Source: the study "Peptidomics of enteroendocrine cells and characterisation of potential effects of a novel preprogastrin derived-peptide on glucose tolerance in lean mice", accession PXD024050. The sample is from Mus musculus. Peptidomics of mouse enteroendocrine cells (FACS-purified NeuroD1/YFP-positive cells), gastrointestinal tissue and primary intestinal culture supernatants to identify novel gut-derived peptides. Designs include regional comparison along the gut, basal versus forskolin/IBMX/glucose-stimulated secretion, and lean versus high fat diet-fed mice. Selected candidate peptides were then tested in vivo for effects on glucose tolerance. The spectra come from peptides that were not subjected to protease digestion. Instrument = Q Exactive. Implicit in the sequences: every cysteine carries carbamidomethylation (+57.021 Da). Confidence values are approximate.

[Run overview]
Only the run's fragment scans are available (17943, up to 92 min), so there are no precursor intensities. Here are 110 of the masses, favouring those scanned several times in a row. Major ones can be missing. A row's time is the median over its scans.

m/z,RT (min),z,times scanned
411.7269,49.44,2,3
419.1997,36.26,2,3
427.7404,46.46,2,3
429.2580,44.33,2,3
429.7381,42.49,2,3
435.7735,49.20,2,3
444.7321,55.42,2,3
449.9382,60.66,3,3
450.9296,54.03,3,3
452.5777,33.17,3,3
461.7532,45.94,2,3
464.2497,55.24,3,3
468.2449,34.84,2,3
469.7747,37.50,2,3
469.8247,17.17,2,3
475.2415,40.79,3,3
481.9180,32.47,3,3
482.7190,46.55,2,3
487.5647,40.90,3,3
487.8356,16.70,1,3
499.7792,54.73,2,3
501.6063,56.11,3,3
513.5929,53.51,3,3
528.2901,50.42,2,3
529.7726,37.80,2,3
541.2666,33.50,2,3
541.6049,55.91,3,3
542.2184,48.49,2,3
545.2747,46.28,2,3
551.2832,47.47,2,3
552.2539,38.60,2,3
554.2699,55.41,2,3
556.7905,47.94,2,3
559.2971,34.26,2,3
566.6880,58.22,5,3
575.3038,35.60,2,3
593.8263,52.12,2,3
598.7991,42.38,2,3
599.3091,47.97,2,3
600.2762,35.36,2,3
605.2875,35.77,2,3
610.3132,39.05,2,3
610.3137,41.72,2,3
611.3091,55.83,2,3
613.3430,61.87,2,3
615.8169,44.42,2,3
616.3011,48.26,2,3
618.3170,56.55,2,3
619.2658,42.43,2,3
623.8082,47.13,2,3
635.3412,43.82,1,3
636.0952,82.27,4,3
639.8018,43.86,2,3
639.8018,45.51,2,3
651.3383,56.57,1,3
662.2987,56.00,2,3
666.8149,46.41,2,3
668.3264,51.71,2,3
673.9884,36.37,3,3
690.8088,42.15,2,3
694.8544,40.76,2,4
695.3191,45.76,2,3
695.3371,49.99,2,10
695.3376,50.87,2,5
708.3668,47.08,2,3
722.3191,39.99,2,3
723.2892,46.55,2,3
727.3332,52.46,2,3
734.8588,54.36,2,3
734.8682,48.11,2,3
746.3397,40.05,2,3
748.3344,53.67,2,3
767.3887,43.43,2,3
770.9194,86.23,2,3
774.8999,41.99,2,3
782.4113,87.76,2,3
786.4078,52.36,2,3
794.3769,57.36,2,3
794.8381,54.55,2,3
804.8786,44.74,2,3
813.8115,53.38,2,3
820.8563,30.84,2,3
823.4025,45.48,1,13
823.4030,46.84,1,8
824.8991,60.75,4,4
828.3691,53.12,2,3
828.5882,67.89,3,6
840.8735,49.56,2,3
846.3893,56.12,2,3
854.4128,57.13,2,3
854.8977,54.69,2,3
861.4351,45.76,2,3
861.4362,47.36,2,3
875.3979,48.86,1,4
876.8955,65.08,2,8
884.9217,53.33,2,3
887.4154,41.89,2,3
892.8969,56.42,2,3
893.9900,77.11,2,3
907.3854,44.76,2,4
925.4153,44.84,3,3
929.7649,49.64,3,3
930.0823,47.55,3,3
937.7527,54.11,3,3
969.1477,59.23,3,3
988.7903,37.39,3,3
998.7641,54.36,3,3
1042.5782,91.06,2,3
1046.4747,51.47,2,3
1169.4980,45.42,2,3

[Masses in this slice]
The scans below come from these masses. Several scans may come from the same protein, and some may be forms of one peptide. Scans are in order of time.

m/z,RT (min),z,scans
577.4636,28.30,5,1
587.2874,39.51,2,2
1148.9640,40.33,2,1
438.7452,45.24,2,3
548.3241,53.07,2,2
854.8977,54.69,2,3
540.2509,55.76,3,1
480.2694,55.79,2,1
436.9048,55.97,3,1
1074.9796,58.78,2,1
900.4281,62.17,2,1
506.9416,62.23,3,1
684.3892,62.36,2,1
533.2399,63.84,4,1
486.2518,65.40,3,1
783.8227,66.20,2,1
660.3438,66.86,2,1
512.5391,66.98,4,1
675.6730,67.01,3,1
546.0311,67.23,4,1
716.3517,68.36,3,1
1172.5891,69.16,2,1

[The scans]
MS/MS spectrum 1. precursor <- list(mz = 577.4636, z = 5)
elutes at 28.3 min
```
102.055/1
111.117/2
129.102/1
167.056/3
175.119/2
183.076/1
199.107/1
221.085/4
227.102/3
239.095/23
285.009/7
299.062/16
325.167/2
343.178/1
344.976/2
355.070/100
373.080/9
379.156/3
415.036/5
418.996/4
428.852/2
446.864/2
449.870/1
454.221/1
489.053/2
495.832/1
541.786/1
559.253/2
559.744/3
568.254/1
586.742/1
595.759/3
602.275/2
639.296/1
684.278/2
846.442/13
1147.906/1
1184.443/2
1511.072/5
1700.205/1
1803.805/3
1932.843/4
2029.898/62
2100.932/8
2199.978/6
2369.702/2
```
Candidate sequences:
1. EAEPEQVAPETPEDRDEDEREEKR (90%)
Source protein: DNA (cytosine-5)-methyltransferase 1 (Dnmt1, P13864)
Marked peaks: 175.119 = y1, 846.442 = y6, 568.254 = y13(3+), 1803.805 = y14, 1932.843 = y15, 2029.898 = y16, 2100.932 = y17, 2199.978 = y18, 684.278 = b6, 183.076 = b2-H2O, 102.055 = a1

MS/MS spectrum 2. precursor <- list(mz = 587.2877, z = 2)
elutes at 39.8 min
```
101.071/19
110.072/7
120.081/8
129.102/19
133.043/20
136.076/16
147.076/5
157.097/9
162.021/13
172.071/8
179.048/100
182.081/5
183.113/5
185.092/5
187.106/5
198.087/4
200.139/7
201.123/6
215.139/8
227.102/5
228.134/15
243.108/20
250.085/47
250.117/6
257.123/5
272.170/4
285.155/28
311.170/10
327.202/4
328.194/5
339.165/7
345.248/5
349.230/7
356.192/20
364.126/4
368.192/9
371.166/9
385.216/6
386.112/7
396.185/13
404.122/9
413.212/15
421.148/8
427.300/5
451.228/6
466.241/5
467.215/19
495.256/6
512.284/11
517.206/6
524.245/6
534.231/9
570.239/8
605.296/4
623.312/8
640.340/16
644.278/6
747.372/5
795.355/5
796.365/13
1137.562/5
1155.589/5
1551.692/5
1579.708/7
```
Candidate sequences:
1. VGQAGVQIGNAC (99%)
Source protein: Tubulin alpha-1C chain (Tuba1c, P68373) (or a close relative)
Marked peaks: 179.048 = y1, 250.085 = y2, 364.126 = y3, 421.148 = y4, 534.231 = y5, 157.097 = b2, 285.155 = b3, 356.192 = b4, 413.212 = b5, 512.284 = b6, 640.340 = b7, 404.122 = y4-NH3, 517.206 = y5-NH3, 339.165 = b4-NH3, 396.185 = b5-NH3, 495.256 = b6-NH3, 623.312 = b7-NH3, 129.102 = a2, 328.194 = a4, 385.216 = a5, 172.071 = int(GN), 200.139 = int(VQ-CO), 228.134 = int(VQ), 243.108 = int(GNA), 257.123 = int(GQA), 101.071 = imm Q, 133.043 = imm C(cam)

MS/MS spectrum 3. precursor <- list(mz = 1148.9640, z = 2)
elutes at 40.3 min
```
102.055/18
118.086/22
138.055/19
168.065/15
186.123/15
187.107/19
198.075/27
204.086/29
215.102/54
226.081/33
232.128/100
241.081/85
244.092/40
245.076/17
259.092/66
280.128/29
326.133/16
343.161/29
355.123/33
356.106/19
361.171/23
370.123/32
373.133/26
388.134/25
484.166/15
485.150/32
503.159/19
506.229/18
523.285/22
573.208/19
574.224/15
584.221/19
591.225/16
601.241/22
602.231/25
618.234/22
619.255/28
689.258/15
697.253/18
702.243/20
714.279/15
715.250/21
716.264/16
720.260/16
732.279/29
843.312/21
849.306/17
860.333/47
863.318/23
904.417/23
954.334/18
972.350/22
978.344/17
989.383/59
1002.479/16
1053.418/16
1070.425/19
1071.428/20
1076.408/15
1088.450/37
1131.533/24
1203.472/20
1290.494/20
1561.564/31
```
Candidate sequences:
1. ADSTDQNQEVDSSDSVEEENV (99%)
Source protein: Mucin-like protein 2 (Mucl2, P02815)
Marked peaks: 118.086 = y1, 232.128 = y2, 361.171 = y3, 619.255 = y5, 618.234 = b6, 732.279 = b7, 860.333 = b8, 989.383 = b9, 1088.450 = b10, 1203.472 = b11, 1290.494 = b12, 215.102 = y2-NH3, 343.161 = y3-H2O, 601.241 = y5-H2O, 602.231 = y5-NH3, 715.250 = b7-NH3, 843.312 = b8-NH3, 972.350 = b9-NH3, 1070.425 = b10-H2O, 1071.428 = b10-NH3, 187.107 = int(SV), 241.081 = int(EE-H2O), 244.092 = int(DQ), 259.092 = int(EE), 355.123 = int(EEN-H2O), 370.123 = int(EEE-H2O), 373.133 = int(EEN), 388.134 = int(EEE), 102.055 = imm E

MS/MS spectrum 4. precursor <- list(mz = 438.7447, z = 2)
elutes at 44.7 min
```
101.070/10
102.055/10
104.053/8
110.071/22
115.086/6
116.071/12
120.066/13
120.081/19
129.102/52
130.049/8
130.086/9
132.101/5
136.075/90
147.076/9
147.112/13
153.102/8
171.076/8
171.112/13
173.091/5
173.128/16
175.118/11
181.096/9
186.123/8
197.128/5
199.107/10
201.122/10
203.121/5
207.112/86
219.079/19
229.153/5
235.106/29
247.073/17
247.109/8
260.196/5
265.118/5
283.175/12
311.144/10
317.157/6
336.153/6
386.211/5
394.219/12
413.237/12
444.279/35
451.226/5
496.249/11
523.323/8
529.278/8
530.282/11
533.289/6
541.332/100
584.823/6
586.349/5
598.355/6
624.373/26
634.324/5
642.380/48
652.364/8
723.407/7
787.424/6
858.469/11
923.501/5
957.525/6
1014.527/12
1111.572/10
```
Candidate sequences:
1. AYTPPSLK (90%)
Source protein: Protein phosphatase 1 regulatory subunit 1B (Ppp1r1b, Q60829)
Marked peaks: 147.112 = y1, 260.196 = y2, 444.279 = y4, 541.332 = y5, 642.380 = y6, 235.106 = b2, 336.153 = b3, 129.102 = y1-H2O, 130.086 = y1-NH3, 523.323 = y5-H2O, 624.373 = y6-H2O, 787.424 = y7-H2O, 394.219 = y7-H2O(2+), 207.112 = a2, 171.112 = int(TP-CO), 173.128 = int(SL-CO), 181.096 = int(TP-H2O), 199.107 = int(TP), 201.122 = int(SL), 265.118 = int(YT), 136.075 = imm Y

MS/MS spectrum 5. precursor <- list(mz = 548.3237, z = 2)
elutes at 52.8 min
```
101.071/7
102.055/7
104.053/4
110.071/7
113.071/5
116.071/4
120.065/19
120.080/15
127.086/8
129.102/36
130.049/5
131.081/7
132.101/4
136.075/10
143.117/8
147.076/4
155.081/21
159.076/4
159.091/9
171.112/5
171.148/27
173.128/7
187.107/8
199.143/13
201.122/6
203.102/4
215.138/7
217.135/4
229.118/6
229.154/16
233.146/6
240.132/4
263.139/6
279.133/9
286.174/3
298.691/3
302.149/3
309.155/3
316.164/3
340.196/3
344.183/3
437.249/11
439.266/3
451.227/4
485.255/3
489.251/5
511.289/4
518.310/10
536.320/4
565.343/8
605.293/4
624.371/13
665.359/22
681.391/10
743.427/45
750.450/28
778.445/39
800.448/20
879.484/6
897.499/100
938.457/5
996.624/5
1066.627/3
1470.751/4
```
Candidate sequences:
1. VVPGPGKVEIT (95%)
Source protein: Isocitrate dehydrogenase [NADP] cytoplasmic (Idh1, O88844)
Marked peaks: 120.065 = y1, 233.146 = y2, 743.427 = y7, 800.448 = y8, 897.499 = y9, 199.143 = b2, 102.055 = y1-H2O, 215.138 = y2-H2O, 344.183 = y3-H2O, 286.174 = y5-H2O(2+), 879.484 = y9-H2O, 171.148 = a2, 309.155 = int(PGPG), 340.196 = int(GPGK), 437.249 = int(PGPGK), 511.289 = int(PGKVE), 536.320 = int(PGPGKV), 624.371 = int(PGKVEI)

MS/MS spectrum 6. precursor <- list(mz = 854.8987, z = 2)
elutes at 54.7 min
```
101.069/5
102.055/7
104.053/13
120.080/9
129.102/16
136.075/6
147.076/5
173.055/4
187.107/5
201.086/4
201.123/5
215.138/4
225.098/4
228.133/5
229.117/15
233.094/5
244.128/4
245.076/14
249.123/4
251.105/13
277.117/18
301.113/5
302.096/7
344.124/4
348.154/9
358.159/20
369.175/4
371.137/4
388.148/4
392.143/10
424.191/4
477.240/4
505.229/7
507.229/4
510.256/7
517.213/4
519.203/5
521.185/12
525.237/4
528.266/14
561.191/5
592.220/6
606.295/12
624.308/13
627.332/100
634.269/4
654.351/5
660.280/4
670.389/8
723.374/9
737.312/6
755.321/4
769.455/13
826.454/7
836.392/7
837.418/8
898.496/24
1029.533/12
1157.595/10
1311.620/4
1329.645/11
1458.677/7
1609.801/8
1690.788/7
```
Candidate sequences:
1. KIQGGSVVEMQGDEMT (90%)
Source protein: Isocitrate dehydrogenase [NADP] cytoplasmic (Idh1, O88844)
Marked peaks: 251.105 = y2, 670.389 = b7, 769.455 = b8, 898.496 = b9, 1029.533 = b10, 1157.595 = b11, 1329.645 = b13, 1458.677 = b14, 102.055 = y1-H2O, 233.094 = y2-H2O, 1311.620 = b13-H2O, 244.128 = int(GSV), 301.113 = int(QGD), 302.096 = int(GDE), 104.053 = imm M

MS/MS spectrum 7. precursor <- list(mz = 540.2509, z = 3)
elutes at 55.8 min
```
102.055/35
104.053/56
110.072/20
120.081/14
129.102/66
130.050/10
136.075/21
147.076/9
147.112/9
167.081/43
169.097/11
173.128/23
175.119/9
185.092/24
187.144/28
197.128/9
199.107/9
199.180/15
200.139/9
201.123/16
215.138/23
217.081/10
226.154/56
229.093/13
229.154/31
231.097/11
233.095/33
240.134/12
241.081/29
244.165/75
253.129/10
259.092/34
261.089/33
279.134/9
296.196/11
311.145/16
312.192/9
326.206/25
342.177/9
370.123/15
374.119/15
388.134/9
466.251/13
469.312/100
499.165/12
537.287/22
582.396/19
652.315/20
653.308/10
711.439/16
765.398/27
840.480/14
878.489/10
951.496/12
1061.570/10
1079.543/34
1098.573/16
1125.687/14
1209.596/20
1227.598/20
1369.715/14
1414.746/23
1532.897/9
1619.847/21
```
Candidate sequences:
1. EMMEEEEEIPKPK (99%)
Source protein: Eukaryotic peptide chain release factor GTP-binding subunit ERF3A (Gspt1, Q8R050)
Marked peaks: 147.112 = y1, 244.165 = y2, 469.312 = y4, 582.396 = y5, 711.439 = y6, 840.480 = y7, 1098.573 = y9, 1227.598 = y10, 261.089 = b2, 129.102 = y1-H2O, 226.154 = y2-H2O, 1209.596 = y10-H2O, 374.119 = b3-H2O, 102.055 = a1, 233.095 = a2, 370.123 = int(EEE-H2O), 388.134 = int(EEE), 104.053 = imm M

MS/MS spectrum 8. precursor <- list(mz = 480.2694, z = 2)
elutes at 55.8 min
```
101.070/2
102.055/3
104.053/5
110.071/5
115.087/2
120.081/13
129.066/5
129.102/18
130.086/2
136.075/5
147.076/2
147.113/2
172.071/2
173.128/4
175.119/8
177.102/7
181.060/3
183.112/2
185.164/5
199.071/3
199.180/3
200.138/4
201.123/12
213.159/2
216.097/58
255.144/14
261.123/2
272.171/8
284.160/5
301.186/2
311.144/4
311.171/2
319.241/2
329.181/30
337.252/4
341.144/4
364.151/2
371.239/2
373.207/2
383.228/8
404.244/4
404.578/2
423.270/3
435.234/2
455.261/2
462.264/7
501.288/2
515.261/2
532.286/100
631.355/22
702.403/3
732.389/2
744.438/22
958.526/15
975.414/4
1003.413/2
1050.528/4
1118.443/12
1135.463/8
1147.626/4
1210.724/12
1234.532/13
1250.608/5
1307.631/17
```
Candidate sequences:
1. TNLVPYPR (98%)
Source protein: Tubulin alpha-1C chain (Tuba1c, P68373) (or a close relative)
Marked peaks: 175.119 = y1, 272.171 = y2, 435.234 = y3, 532.286 = y4, 631.355 = y5, 744.438 = y6, 216.097 = b2, 329.181 = b3, 255.144 = y2-NH3, 515.261 = y4-NH3, 199.071 = b2-NH3, 311.171 = b3-H2O, 301.186 = a3, 185.164 = int(LV-CO), 213.159 = int(LV), 261.123 = int(PY), 136.075 = imm Y

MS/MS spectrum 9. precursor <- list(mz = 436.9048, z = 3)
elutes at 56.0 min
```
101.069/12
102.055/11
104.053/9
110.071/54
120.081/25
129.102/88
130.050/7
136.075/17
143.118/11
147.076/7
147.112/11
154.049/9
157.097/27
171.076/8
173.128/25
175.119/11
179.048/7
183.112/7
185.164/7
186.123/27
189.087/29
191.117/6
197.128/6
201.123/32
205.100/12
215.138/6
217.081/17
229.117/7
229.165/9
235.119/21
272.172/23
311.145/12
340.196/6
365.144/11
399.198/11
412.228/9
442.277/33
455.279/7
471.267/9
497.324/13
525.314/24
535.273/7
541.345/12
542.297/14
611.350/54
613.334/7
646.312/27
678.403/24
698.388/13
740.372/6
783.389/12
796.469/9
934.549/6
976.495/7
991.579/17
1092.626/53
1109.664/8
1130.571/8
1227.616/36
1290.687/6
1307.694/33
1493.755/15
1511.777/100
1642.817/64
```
Candidate sequences:
1. SETGAGKHVPRAV (99%)
Source protein: Tubulin alpha-1C chain (Tuba1c, P68373) (or a close relative)
Marked peaks: 442.277 = y4, 541.345 = y5, 678.403 = y6, 934.549 = y9, 991.579 = y10, 1092.626 = y11, 217.081 = b2, 189.087 = a2, 102.055 = imm E, 110.071 = imm H

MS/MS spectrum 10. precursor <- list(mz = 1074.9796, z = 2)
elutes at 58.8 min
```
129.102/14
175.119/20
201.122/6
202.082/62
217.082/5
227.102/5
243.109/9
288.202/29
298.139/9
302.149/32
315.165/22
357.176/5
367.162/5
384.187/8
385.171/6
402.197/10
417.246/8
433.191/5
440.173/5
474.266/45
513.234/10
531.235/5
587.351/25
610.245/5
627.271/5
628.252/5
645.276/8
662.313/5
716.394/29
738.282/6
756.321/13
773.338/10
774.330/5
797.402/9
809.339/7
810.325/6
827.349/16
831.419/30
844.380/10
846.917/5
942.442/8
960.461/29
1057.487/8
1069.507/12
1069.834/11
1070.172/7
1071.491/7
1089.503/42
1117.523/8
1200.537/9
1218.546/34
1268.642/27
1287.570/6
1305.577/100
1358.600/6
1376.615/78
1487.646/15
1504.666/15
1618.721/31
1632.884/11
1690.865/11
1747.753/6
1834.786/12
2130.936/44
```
Candidate sequences:
1. SNLSENQASEEEDELGELR (99%)
Source protein: Protein phosphatase 1 regulatory subunit 1B (Ppp1r1b, Q60829)
Marked peaks: 175.119 = y1, 288.202 = y2, 417.246 = y3, 474.266 = y4, 587.351 = y5, 716.394 = y6, 831.419 = y7, 960.461 = y8, 1089.503 = y9, 1218.546 = y10, 1305.577 = y11, 1376.615 = y12, 1504.666 = y13, 1618.721 = y14, 1747.753 = y15, 1834.786 = y16, 202.082 = b2, 315.165 = b3, 402.197 = b4, 531.235 = b5, 645.276 = b6, 773.338 = b7, 844.380 = b8, 942.442 = y8-H2O, 1071.491 = y9-H2O, 1200.537 = y10-H2O, 1287.570 = y11-H2O, 1358.600 = y12-H2O, 1487.646 = y13-NH3, 298.139 = b3-NH3, 384.187 = b4-H2O, 385.171 = b4-NH3, 513.234 = b5-H2O, 627.271 = b6-H2O, 628.252 = b6-NH3, 756.321 = b7-NH3, 827.349 = b8-NH3, 201.122 = int(LS), 217.082 = int(SE), 243.109 = int(NQ)

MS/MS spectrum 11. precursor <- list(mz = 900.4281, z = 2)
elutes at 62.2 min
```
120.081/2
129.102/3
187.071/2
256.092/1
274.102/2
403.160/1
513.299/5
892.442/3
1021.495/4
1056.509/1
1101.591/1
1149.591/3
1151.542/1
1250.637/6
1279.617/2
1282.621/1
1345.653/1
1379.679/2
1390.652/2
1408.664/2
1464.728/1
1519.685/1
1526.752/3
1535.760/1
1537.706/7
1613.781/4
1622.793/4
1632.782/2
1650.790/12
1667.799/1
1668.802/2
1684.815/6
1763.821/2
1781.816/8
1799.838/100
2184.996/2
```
Candidate sequences:
1. DASFETKESRKEELM (99%)
Source protein: Destrin (Dstn, Q9R0P5)
Marked peaks: 1021.495 = y8, 1149.591 = y9, 1250.637 = y10, 1379.679 = y11, 1526.752 = y12, 1613.781 = y13, 1684.815 = y14, 187.071 = b2, 274.102 = b3, 1279.617 = b11, 1408.664 = b12, 1537.706 = b13, 1650.790 = b14, 1667.799 = y14-NH3, 256.092 = b3-H2O, 403.160 = b4-H2O, 1390.652 = b12-H2O, 1519.685 = b13-H2O, 1632.782 = b14-H2O, 1622.793 = a14, 1799.838 = precursor, 120.081 = imm F, 1668.802 = y14-NH3+i

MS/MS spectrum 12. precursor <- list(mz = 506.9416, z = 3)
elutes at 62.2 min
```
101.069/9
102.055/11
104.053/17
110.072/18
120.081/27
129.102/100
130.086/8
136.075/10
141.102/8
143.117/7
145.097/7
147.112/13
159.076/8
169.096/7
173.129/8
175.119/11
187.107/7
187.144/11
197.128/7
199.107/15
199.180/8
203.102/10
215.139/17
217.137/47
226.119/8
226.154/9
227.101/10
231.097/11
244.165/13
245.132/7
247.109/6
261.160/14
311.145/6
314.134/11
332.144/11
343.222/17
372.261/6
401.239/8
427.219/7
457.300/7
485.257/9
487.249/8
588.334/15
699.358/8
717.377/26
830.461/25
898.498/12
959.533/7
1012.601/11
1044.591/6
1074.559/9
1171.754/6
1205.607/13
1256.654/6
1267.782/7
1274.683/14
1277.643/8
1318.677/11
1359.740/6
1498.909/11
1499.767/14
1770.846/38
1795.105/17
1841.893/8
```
Candidate sequences:
1. MITETIIETDKPK (99%)
Source protein: Coatomer subunit delta (Arcn1, Q5XJY5)
Marked peaks: 147.112 = y1, 244.165 = y2, 372.261 = y3, 588.334 = y5, 717.377 = y6, 830.461 = y7, 1044.591 = y9, 1274.683 = y11, 245.132 = b2, 129.102 = y1-H2O, 130.086 = y1-NH3, 226.154 = y2-H2O, 217.137 = a2, 314.134 = int(TET-H2O), 332.144 = int(TET), 102.055 = imm E, 104.053 = imm M

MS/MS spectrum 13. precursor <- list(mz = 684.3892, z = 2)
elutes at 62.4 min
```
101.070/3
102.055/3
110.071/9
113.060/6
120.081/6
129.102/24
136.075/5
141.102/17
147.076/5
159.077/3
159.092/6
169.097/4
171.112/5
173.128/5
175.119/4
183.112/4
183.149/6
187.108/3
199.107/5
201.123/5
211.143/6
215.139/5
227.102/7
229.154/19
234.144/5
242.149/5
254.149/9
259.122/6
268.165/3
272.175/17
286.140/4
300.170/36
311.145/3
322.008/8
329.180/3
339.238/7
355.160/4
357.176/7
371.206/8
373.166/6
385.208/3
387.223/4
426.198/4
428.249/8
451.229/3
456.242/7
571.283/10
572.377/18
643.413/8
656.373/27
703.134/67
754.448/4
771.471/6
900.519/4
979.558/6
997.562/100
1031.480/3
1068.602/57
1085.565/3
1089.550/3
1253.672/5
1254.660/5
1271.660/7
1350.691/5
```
Candidate sequences:
1. LWAPEQAPLKSK (99%)
Source protein: Destrin (Dstn, Q9R0P5)
Marked peaks: 234.144 = y2, 572.377 = y5, 643.413 = y6, 771.471 = y7, 900.519 = y8, 997.562 = y9, 1068.602 = y10, 300.170 = b2, 371.206 = b3, 129.102 = y1-H2O, 754.448 = y7-NH3, 979.558 = y9-H2O, 272.175 = a2, 141.102 = int(AP-CO), 169.097 = int(AP), 183.149 = int(PL-CO), 199.107 = int(PE-CO), 211.143 = int(PL), 227.102 = int(PE), 339.238 = int(PLK), 355.160 = int(PEQ), 426.198 = int(APEQ), 101.070 = imm Q, 102.055 = imm E, 159.092 = imm W

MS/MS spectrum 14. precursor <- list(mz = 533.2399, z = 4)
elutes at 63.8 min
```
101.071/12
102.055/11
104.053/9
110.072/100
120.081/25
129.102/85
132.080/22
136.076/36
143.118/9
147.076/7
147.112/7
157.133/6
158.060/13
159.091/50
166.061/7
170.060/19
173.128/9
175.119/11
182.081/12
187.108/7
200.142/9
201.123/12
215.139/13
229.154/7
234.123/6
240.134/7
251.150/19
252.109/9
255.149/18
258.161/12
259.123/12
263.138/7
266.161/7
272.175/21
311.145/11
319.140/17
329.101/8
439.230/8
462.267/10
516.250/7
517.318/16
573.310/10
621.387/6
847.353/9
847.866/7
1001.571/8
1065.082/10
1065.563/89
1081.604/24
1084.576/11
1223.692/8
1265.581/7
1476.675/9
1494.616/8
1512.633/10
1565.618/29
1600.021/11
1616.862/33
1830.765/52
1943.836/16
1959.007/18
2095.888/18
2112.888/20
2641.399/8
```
Candidate sequences:
1. WLHKGESQRCPNCGTHY (90%)
Source protein: Cytochrome c oxidase subunit 5B, mitochondrial (Cox5b, P19536)
Marked peaks: 182.081 = y1, 319.140 = y2, 1565.618 = y13, 847.353 = y14(2+), 1830.765 = y15, 1943.836 = y16, 1265.581 = b10-NH3, 1476.675 = b12-NH3, 272.175 = a2, 101.071 = imm Q, 102.055 = imm E, 110.072 = imm H, 136.076 = imm Y, 159.091 = imm W

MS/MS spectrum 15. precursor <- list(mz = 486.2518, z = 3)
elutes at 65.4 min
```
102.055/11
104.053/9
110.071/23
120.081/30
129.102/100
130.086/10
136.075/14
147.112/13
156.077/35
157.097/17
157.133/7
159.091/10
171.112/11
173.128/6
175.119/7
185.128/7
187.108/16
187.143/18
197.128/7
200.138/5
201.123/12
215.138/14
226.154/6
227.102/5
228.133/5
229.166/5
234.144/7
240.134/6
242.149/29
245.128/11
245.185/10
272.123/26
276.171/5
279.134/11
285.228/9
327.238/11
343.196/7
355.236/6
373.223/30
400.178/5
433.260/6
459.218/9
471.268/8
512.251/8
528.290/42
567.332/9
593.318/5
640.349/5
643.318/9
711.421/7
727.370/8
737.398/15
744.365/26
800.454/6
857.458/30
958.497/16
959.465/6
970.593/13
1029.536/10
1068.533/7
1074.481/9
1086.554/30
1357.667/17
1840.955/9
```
Candidate sequences:
1. VGDVGATITDPFKH (99%)
Source protein: Destrin (Dstn, Q9R0P5)
Marked peaks: 156.077 = y1, 528.290 = y4, 643.318 = y5, 744.365 = y6, 958.497 = y8, 1029.536 = y9, 1086.554 = y10, 593.318 = y11(2+), 1357.667 = y13, 157.097 = b2, 272.123 = b3, 129.102 = a2, 187.143 = int(TI-CO), 197.128 = int(TI-H2O), 215.138 = int(TI), 228.133 = int(VGA), 245.128 = int(PF), 276.171 = int(FK), 343.196 = int(GATI), 373.223 = int(PFK), 110.071 = imm H, 120.081 = imm F

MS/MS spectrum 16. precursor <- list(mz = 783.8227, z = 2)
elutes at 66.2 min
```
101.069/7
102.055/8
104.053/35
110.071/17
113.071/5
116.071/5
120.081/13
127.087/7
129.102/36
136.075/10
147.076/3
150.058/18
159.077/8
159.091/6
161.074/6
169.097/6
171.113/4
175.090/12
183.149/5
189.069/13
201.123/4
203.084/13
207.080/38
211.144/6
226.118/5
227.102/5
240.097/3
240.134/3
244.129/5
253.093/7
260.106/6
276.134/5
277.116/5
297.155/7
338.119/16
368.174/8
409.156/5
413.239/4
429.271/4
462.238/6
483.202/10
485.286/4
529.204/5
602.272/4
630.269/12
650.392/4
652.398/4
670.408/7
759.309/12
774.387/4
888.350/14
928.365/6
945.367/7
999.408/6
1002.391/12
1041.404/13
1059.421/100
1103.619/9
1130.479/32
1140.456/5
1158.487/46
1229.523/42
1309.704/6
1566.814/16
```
Candidate sequences:
1. MVHDFEEGGGVAMGM (99%)
Source protein: Isocitrate dehydrogenase [NADP] cytoplasmic (Idh1, O88844)
Marked peaks: 150.058 = y1, 207.080 = y2, 338.119 = y3, 409.156 = y4, 368.174 = b3, 483.202 = b4, 630.269 = b5, 759.309 = b6, 888.350 = b7, 945.367 = b8, 1002.391 = b9, 1059.421 = b10, 1158.487 = b11, 1229.523 = b12, 189.069 = y2-H2O, 1041.404 = b10-H2O, 602.272 = a5, 171.113 = int(VA), 175.090 = int(AM-CO), 203.084 = int(AM), 253.093 = int(HD), 260.106 = int(AMG), 277.116 = int(FE), 529.204 = int(HDFE), 102.055 = imm E, 104.053 = imm M, 110.071 = imm H, 120.081 = imm F

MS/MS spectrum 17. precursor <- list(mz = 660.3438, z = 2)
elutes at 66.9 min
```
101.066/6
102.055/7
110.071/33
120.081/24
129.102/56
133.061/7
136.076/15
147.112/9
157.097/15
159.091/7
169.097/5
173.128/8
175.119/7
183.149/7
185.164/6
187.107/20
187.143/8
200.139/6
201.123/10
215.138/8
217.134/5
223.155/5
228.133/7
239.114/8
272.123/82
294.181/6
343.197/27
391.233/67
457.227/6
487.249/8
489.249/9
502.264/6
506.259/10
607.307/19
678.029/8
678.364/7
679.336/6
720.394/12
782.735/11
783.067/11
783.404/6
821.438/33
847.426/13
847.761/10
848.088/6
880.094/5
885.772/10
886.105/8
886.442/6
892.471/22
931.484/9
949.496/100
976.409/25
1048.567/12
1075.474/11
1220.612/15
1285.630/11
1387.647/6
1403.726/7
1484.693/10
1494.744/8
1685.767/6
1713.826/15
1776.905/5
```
Against scan 15, the neutral mass is about 137.06 Da lighter. Shared peaks include scan 15's b2 and b3. Moved by the same mass: that scan's y4 to 391.233 (y3 here), y5 to 506.259 (y4 here), y6 to 607.307 (y5 here), y8 to 821.438 (y7 here), y9 to 892.471 (y8 here).
Candidate sequences:
1. VGDVGATITDPFK (99%)
Source protein: Destrin (Dstn, Q9R0P5)
Marked peaks: 147.112 = y1, 294.181 = y2, 391.233 = y3, 506.259 = y4, 607.307 = y5, 720.394 = y6, 821.438 = y7, 892.471 = y8, 949.496 = y9, 1048.567 = y10, 1220.612 = y12, 157.097 = b2, 272.123 = b3, 931.484 = y9-H2O, 129.102 = a2, 187.143 = int(TI-CO), 215.138 = int(TI), 228.133 = int(VGA), 343.197 = int(GATI), 120.081 = imm F

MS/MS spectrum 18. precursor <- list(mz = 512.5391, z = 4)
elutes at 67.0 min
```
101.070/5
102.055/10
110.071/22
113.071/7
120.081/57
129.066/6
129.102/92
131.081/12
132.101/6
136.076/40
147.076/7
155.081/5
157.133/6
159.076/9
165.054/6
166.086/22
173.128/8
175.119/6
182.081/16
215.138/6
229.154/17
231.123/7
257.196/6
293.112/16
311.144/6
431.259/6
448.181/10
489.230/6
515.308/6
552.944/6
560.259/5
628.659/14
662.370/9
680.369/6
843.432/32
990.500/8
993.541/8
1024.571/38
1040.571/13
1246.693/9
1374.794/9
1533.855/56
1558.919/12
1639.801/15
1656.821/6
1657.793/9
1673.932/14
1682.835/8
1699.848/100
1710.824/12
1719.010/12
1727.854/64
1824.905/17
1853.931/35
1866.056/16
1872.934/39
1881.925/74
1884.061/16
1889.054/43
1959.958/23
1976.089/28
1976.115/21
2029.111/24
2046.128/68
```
Candidate sequences:
1. ASSKDAIKKKFPGIKHEY (99%)
Source protein: Destrin (Dstn, Q9R0P5)
Marked peaks: 182.081 = y1, 448.181 = y3, 843.432 = y7, 990.500 = y8, 1246.693 = y10, 1374.794 = y11, 1558.919 = y13, 1673.932 = y14, 1889.054 = y16, 1976.089 = y17, 159.076 = b2, 489.230 = b5, 1866.056 = b17, 293.112 = y2-H2O, 1719.010 = b16-H2O, 131.081 = a2, 102.055 = imm E, 110.071 = imm H, 120.081 = imm F, 136.076 = imm Y

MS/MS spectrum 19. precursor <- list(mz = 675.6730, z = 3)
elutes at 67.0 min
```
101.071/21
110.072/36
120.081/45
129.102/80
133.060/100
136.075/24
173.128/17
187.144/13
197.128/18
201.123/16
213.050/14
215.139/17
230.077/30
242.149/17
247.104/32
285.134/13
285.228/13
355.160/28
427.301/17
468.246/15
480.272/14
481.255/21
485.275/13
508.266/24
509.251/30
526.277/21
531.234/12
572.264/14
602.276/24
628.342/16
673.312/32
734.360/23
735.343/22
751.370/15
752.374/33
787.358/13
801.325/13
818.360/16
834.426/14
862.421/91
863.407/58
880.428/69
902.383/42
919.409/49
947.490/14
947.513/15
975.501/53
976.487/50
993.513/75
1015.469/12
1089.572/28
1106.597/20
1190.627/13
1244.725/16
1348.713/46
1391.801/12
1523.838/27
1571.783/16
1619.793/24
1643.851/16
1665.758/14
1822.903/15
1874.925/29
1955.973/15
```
Candidate sequences:
1. QLFHPEQLITGKEDAANN (99%)
Source protein: Tubulin alpha-1C chain (Tuba1c, P68373) (or a close relative)
Marked peaks: 133.060 = y1, 247.104 = y2, 818.360 = y8, 919.409 = y9, 242.149 = b2, 526.277 = b4, 752.374 = b6, 880.428 = b7, 993.513 = b8, 1106.597 = b9, 230.077 = y2-NH3, 902.383 = y9-NH3, 1015.469 = y10-NH3, 508.266 = b4-H2O, 509.251 = b4-NH3, 734.360 = b6-H2O, 735.343 = b6-NH3, 862.421 = b7-H2O, 863.407 = b7-NH3, 975.501 = b8-H2O, 976.487 = b8-NH3, 1089.572 = b9-NH3, 1190.627 = b10-NH3, 1619.793 = b14-NH3, 1874.925 = b17-H2O, 101.071 = a1, 187.144 = int(IT-CO), 197.128 = int(IT-H2O), 215.139 = int(IT), 285.134 = int(FH), 355.160 = int(PEQ), 468.246 = int(PEQL), 110.072 = imm H, 120.081 = imm F

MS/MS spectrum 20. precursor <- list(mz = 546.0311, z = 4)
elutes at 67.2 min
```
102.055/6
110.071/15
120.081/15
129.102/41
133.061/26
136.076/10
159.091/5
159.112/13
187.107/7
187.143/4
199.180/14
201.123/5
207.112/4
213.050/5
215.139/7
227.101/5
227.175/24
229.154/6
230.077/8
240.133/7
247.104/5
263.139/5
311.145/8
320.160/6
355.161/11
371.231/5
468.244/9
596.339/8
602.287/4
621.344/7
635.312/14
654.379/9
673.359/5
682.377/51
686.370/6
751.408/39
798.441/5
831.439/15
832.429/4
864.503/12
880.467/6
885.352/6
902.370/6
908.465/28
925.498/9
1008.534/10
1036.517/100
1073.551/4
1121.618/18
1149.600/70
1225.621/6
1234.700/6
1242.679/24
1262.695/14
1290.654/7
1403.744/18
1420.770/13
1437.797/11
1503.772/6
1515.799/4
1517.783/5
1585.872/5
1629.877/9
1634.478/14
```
Compared with scan 19, this peptide measures about 156.10 Da heavier. Shared peaks include scan 19's y1 and y2. Shifted by that mass: that scan's b4 to 682.377 (b5 here), b6 to 908.465 (b7 here), b7 to 1036.517 (b8 here), b8 to 1149.600 (b9 here), b9 to 1262.695 (b10 here).
Candidate sequences:
1. RQLFHPEQLITGKEDAANN (90%)
Source protein: Tubulin alpha-1C chain (Tuba1c, P68373) (or a close relative)
Marked peaks: 133.061 = y1, 247.104 = y2, 682.377 = b5, 908.465 = b7, 1036.517 = b8, 1149.600 = b9, 1262.695 = b10, 1420.770 = b12, 230.077 = y2-NH3, 902.370 = y9-NH3, 673.359 = b11-H2O(2+), 1403.744 = b12-NH3, 654.379 = a5, 1008.534 = a8, 1121.618 = a9, 1234.700 = a10, 187.143 = int(IT-CO), 199.180 = int(LI-CO), 215.139 = int(IT), 227.101 = int(PE), 227.175 = int(LI), 355.161 = int(PEQ), 468.244 = int(PEQL), 102.055 = imm E, 110.071 = imm H, 120.081 = imm F

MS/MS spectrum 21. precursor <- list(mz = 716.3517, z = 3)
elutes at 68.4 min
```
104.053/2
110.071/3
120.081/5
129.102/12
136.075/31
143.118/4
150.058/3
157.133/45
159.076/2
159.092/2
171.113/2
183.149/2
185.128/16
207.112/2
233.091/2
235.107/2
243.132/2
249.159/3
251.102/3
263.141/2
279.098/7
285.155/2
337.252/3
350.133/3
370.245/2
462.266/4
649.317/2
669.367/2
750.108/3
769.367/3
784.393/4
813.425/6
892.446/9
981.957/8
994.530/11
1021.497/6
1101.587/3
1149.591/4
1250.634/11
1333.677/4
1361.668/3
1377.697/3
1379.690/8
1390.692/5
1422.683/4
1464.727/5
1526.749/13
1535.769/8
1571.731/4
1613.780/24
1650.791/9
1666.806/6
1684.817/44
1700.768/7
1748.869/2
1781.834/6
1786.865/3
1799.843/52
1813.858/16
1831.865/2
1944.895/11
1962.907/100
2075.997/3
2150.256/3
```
Relative to scan 11, the neutral mass is about 347.19 Da heavier. The peaks in common include that scan's y8, y9, y10, y11, y12, y13 and y14.
Candidate sequences:
1. ALYDASFETKESRKEELM (99%)
Source protein: Destrin (Dstn, Q9R0P5)
Marked peaks: 150.058 = y1, 263.141 = y2, 649.317 = y5, 892.446 = y7, 1021.497 = y8, 1149.591 = y9, 1250.634 = y10, 1379.690 = y11, 1526.749 = y12, 1613.780 = y13, 1684.817 = y14, 1799.843 = y15, 1962.907 = y16, 981.957 = y16(2+), 2075.997 = y17, 185.128 = b2, 1361.668 = y11-H2O, 1666.806 = y14-H2O, 1781.834 = y15-H2O, 1944.895 = y16-H2O, 157.133 = a2, 159.076 = int(AS), 207.112 = int(SF-CO), 235.107 = int(SF), 243.132 = int(EL), 251.102 = int(YD-CO), 279.098 = int(YD), 350.133 = int(YDA), 104.053 = imm M, 120.081 = imm F, 136.075 = imm Y

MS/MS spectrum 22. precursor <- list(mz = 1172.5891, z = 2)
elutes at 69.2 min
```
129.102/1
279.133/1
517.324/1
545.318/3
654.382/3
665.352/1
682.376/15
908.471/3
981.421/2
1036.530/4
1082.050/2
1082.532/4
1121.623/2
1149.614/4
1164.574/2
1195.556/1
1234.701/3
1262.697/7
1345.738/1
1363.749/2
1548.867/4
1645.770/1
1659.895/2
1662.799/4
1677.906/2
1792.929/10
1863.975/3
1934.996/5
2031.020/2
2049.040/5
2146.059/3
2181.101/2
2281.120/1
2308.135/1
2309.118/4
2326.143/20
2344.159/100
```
Compared with scan 20, the neutral mass is about 163.07 Da heavier. Recurring here: scan 20's b5, b7, b8, b9 and b10.
Candidate sequences:
1. RQLFHPEQLITGKEDAANNY (99%)
Source protein: Tubulin alpha-1C chain (Tuba1c, P68373) (or a close relative)
Marked peaks: 981.421 = y9, 1195.556 = y11, 1662.799 = y15, 545.318 = b4, 682.376 = b5, 908.471 = b7, 1036.530 = b8, 1149.614 = b9, 1262.697 = b10, 1363.749 = b11, 1548.867 = b13, 1677.906 = b14, 1792.929 = b15, 1863.975 = b16, 1934.996 = b17, 2049.040 = b18, 1082.050 = b19(2+), 1645.770 = y15-NH3, 665.352 = b5-NH3, 1345.738 = b11-H2O, 1659.895 = b14-H2O, 2031.020 = b18-H2O, 2146.059 = b19-NH3, 517.324 = a4, 654.382 = a5, 1121.623 = a9, 1234.701 = a10, 2344.159 = precursor

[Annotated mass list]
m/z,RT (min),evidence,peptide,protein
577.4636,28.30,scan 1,EAEPEQVAPETPEDRDEDEREEKR,Dnmt1
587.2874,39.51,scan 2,VGQAGVQIGNAC,Tuba1c (or a close relative)
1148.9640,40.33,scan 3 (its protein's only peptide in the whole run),ADSTDQNQEVDSSDSVEEENV,Mucl2 (rests on one peptide)
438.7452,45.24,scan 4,AYTPPSLK,Ppp1r1b
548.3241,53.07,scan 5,VVPGPGKVEIT,Idh1
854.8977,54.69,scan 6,KIQGGSVVEMQGDEMT,Idh1
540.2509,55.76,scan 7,EMMEEEEEIPKPK,Gspt1
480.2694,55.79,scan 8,TNLVPYPR,Tuba1c (or a close relative)
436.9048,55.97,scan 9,SETGAGKHVPRAV,Tuba1c (or a close relative)
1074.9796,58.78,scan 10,SNLSENQASEEEDELGELR,Ppp1r1b
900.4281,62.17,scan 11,DASFETKESRKEELM,Dstn
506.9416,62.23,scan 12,MITETIIETDKPK,Arcn1
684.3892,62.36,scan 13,LWAPEQAPLKSK,Dstn
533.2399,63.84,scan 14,WLHKGESQRCPNCGTHY,Cox5b
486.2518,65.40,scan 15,VGDVGATITDPFKH,Dstn
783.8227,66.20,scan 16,MVHDFEEGGGVAMGM,Idh1
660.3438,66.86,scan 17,VGDVGATITDPFK,Dstn
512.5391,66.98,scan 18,ASSKDAIKKKFPGIKHEY,Dstn
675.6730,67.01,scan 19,QLFHPEQLITGKEDAANN,Tuba1c (or a close relative)
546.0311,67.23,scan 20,RQLFHPEQLITGKEDAANN,Tuba1c (or a close relative)
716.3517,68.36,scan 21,ALYDASFETKESRKEELM,Dstn
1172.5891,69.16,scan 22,RQLFHPEQLITGKEDAANNY,Tuba1c (or a close relative)

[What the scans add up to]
- Scans 2, 8, 9, 19, 20 and 22: 6 peptides of Tubulin alpha-1C chain (Tuba1c, P68373). These scans cover residues 9-20, 54-66, 84-103 and 257-264 of its 449 residues. Each could also come from a close relative.
- Scans 4 and 10: 2 peptides of Protein phosphatase 1 regulatory subunit 1B (Ppp1r1b, Q60829). These scans cover residues 73-80 and 89-107 of its 194 residues.
- Scans 5, 6 and 16: 3 peptides of Isocitrate dehydrogenase [NADP] cytoplasmic (Idh1, O88844). These scans cover residues 4-19, 145-155 and 168-182 of its 414 residues.
- Scans 11, 13, 15, 17, 18 and 21: 6 peptides of Destrin (Dstn, Q9R0P5). These scans cover residues 57-70, 83-100, 103-114 and 118-135 of its 165 residues.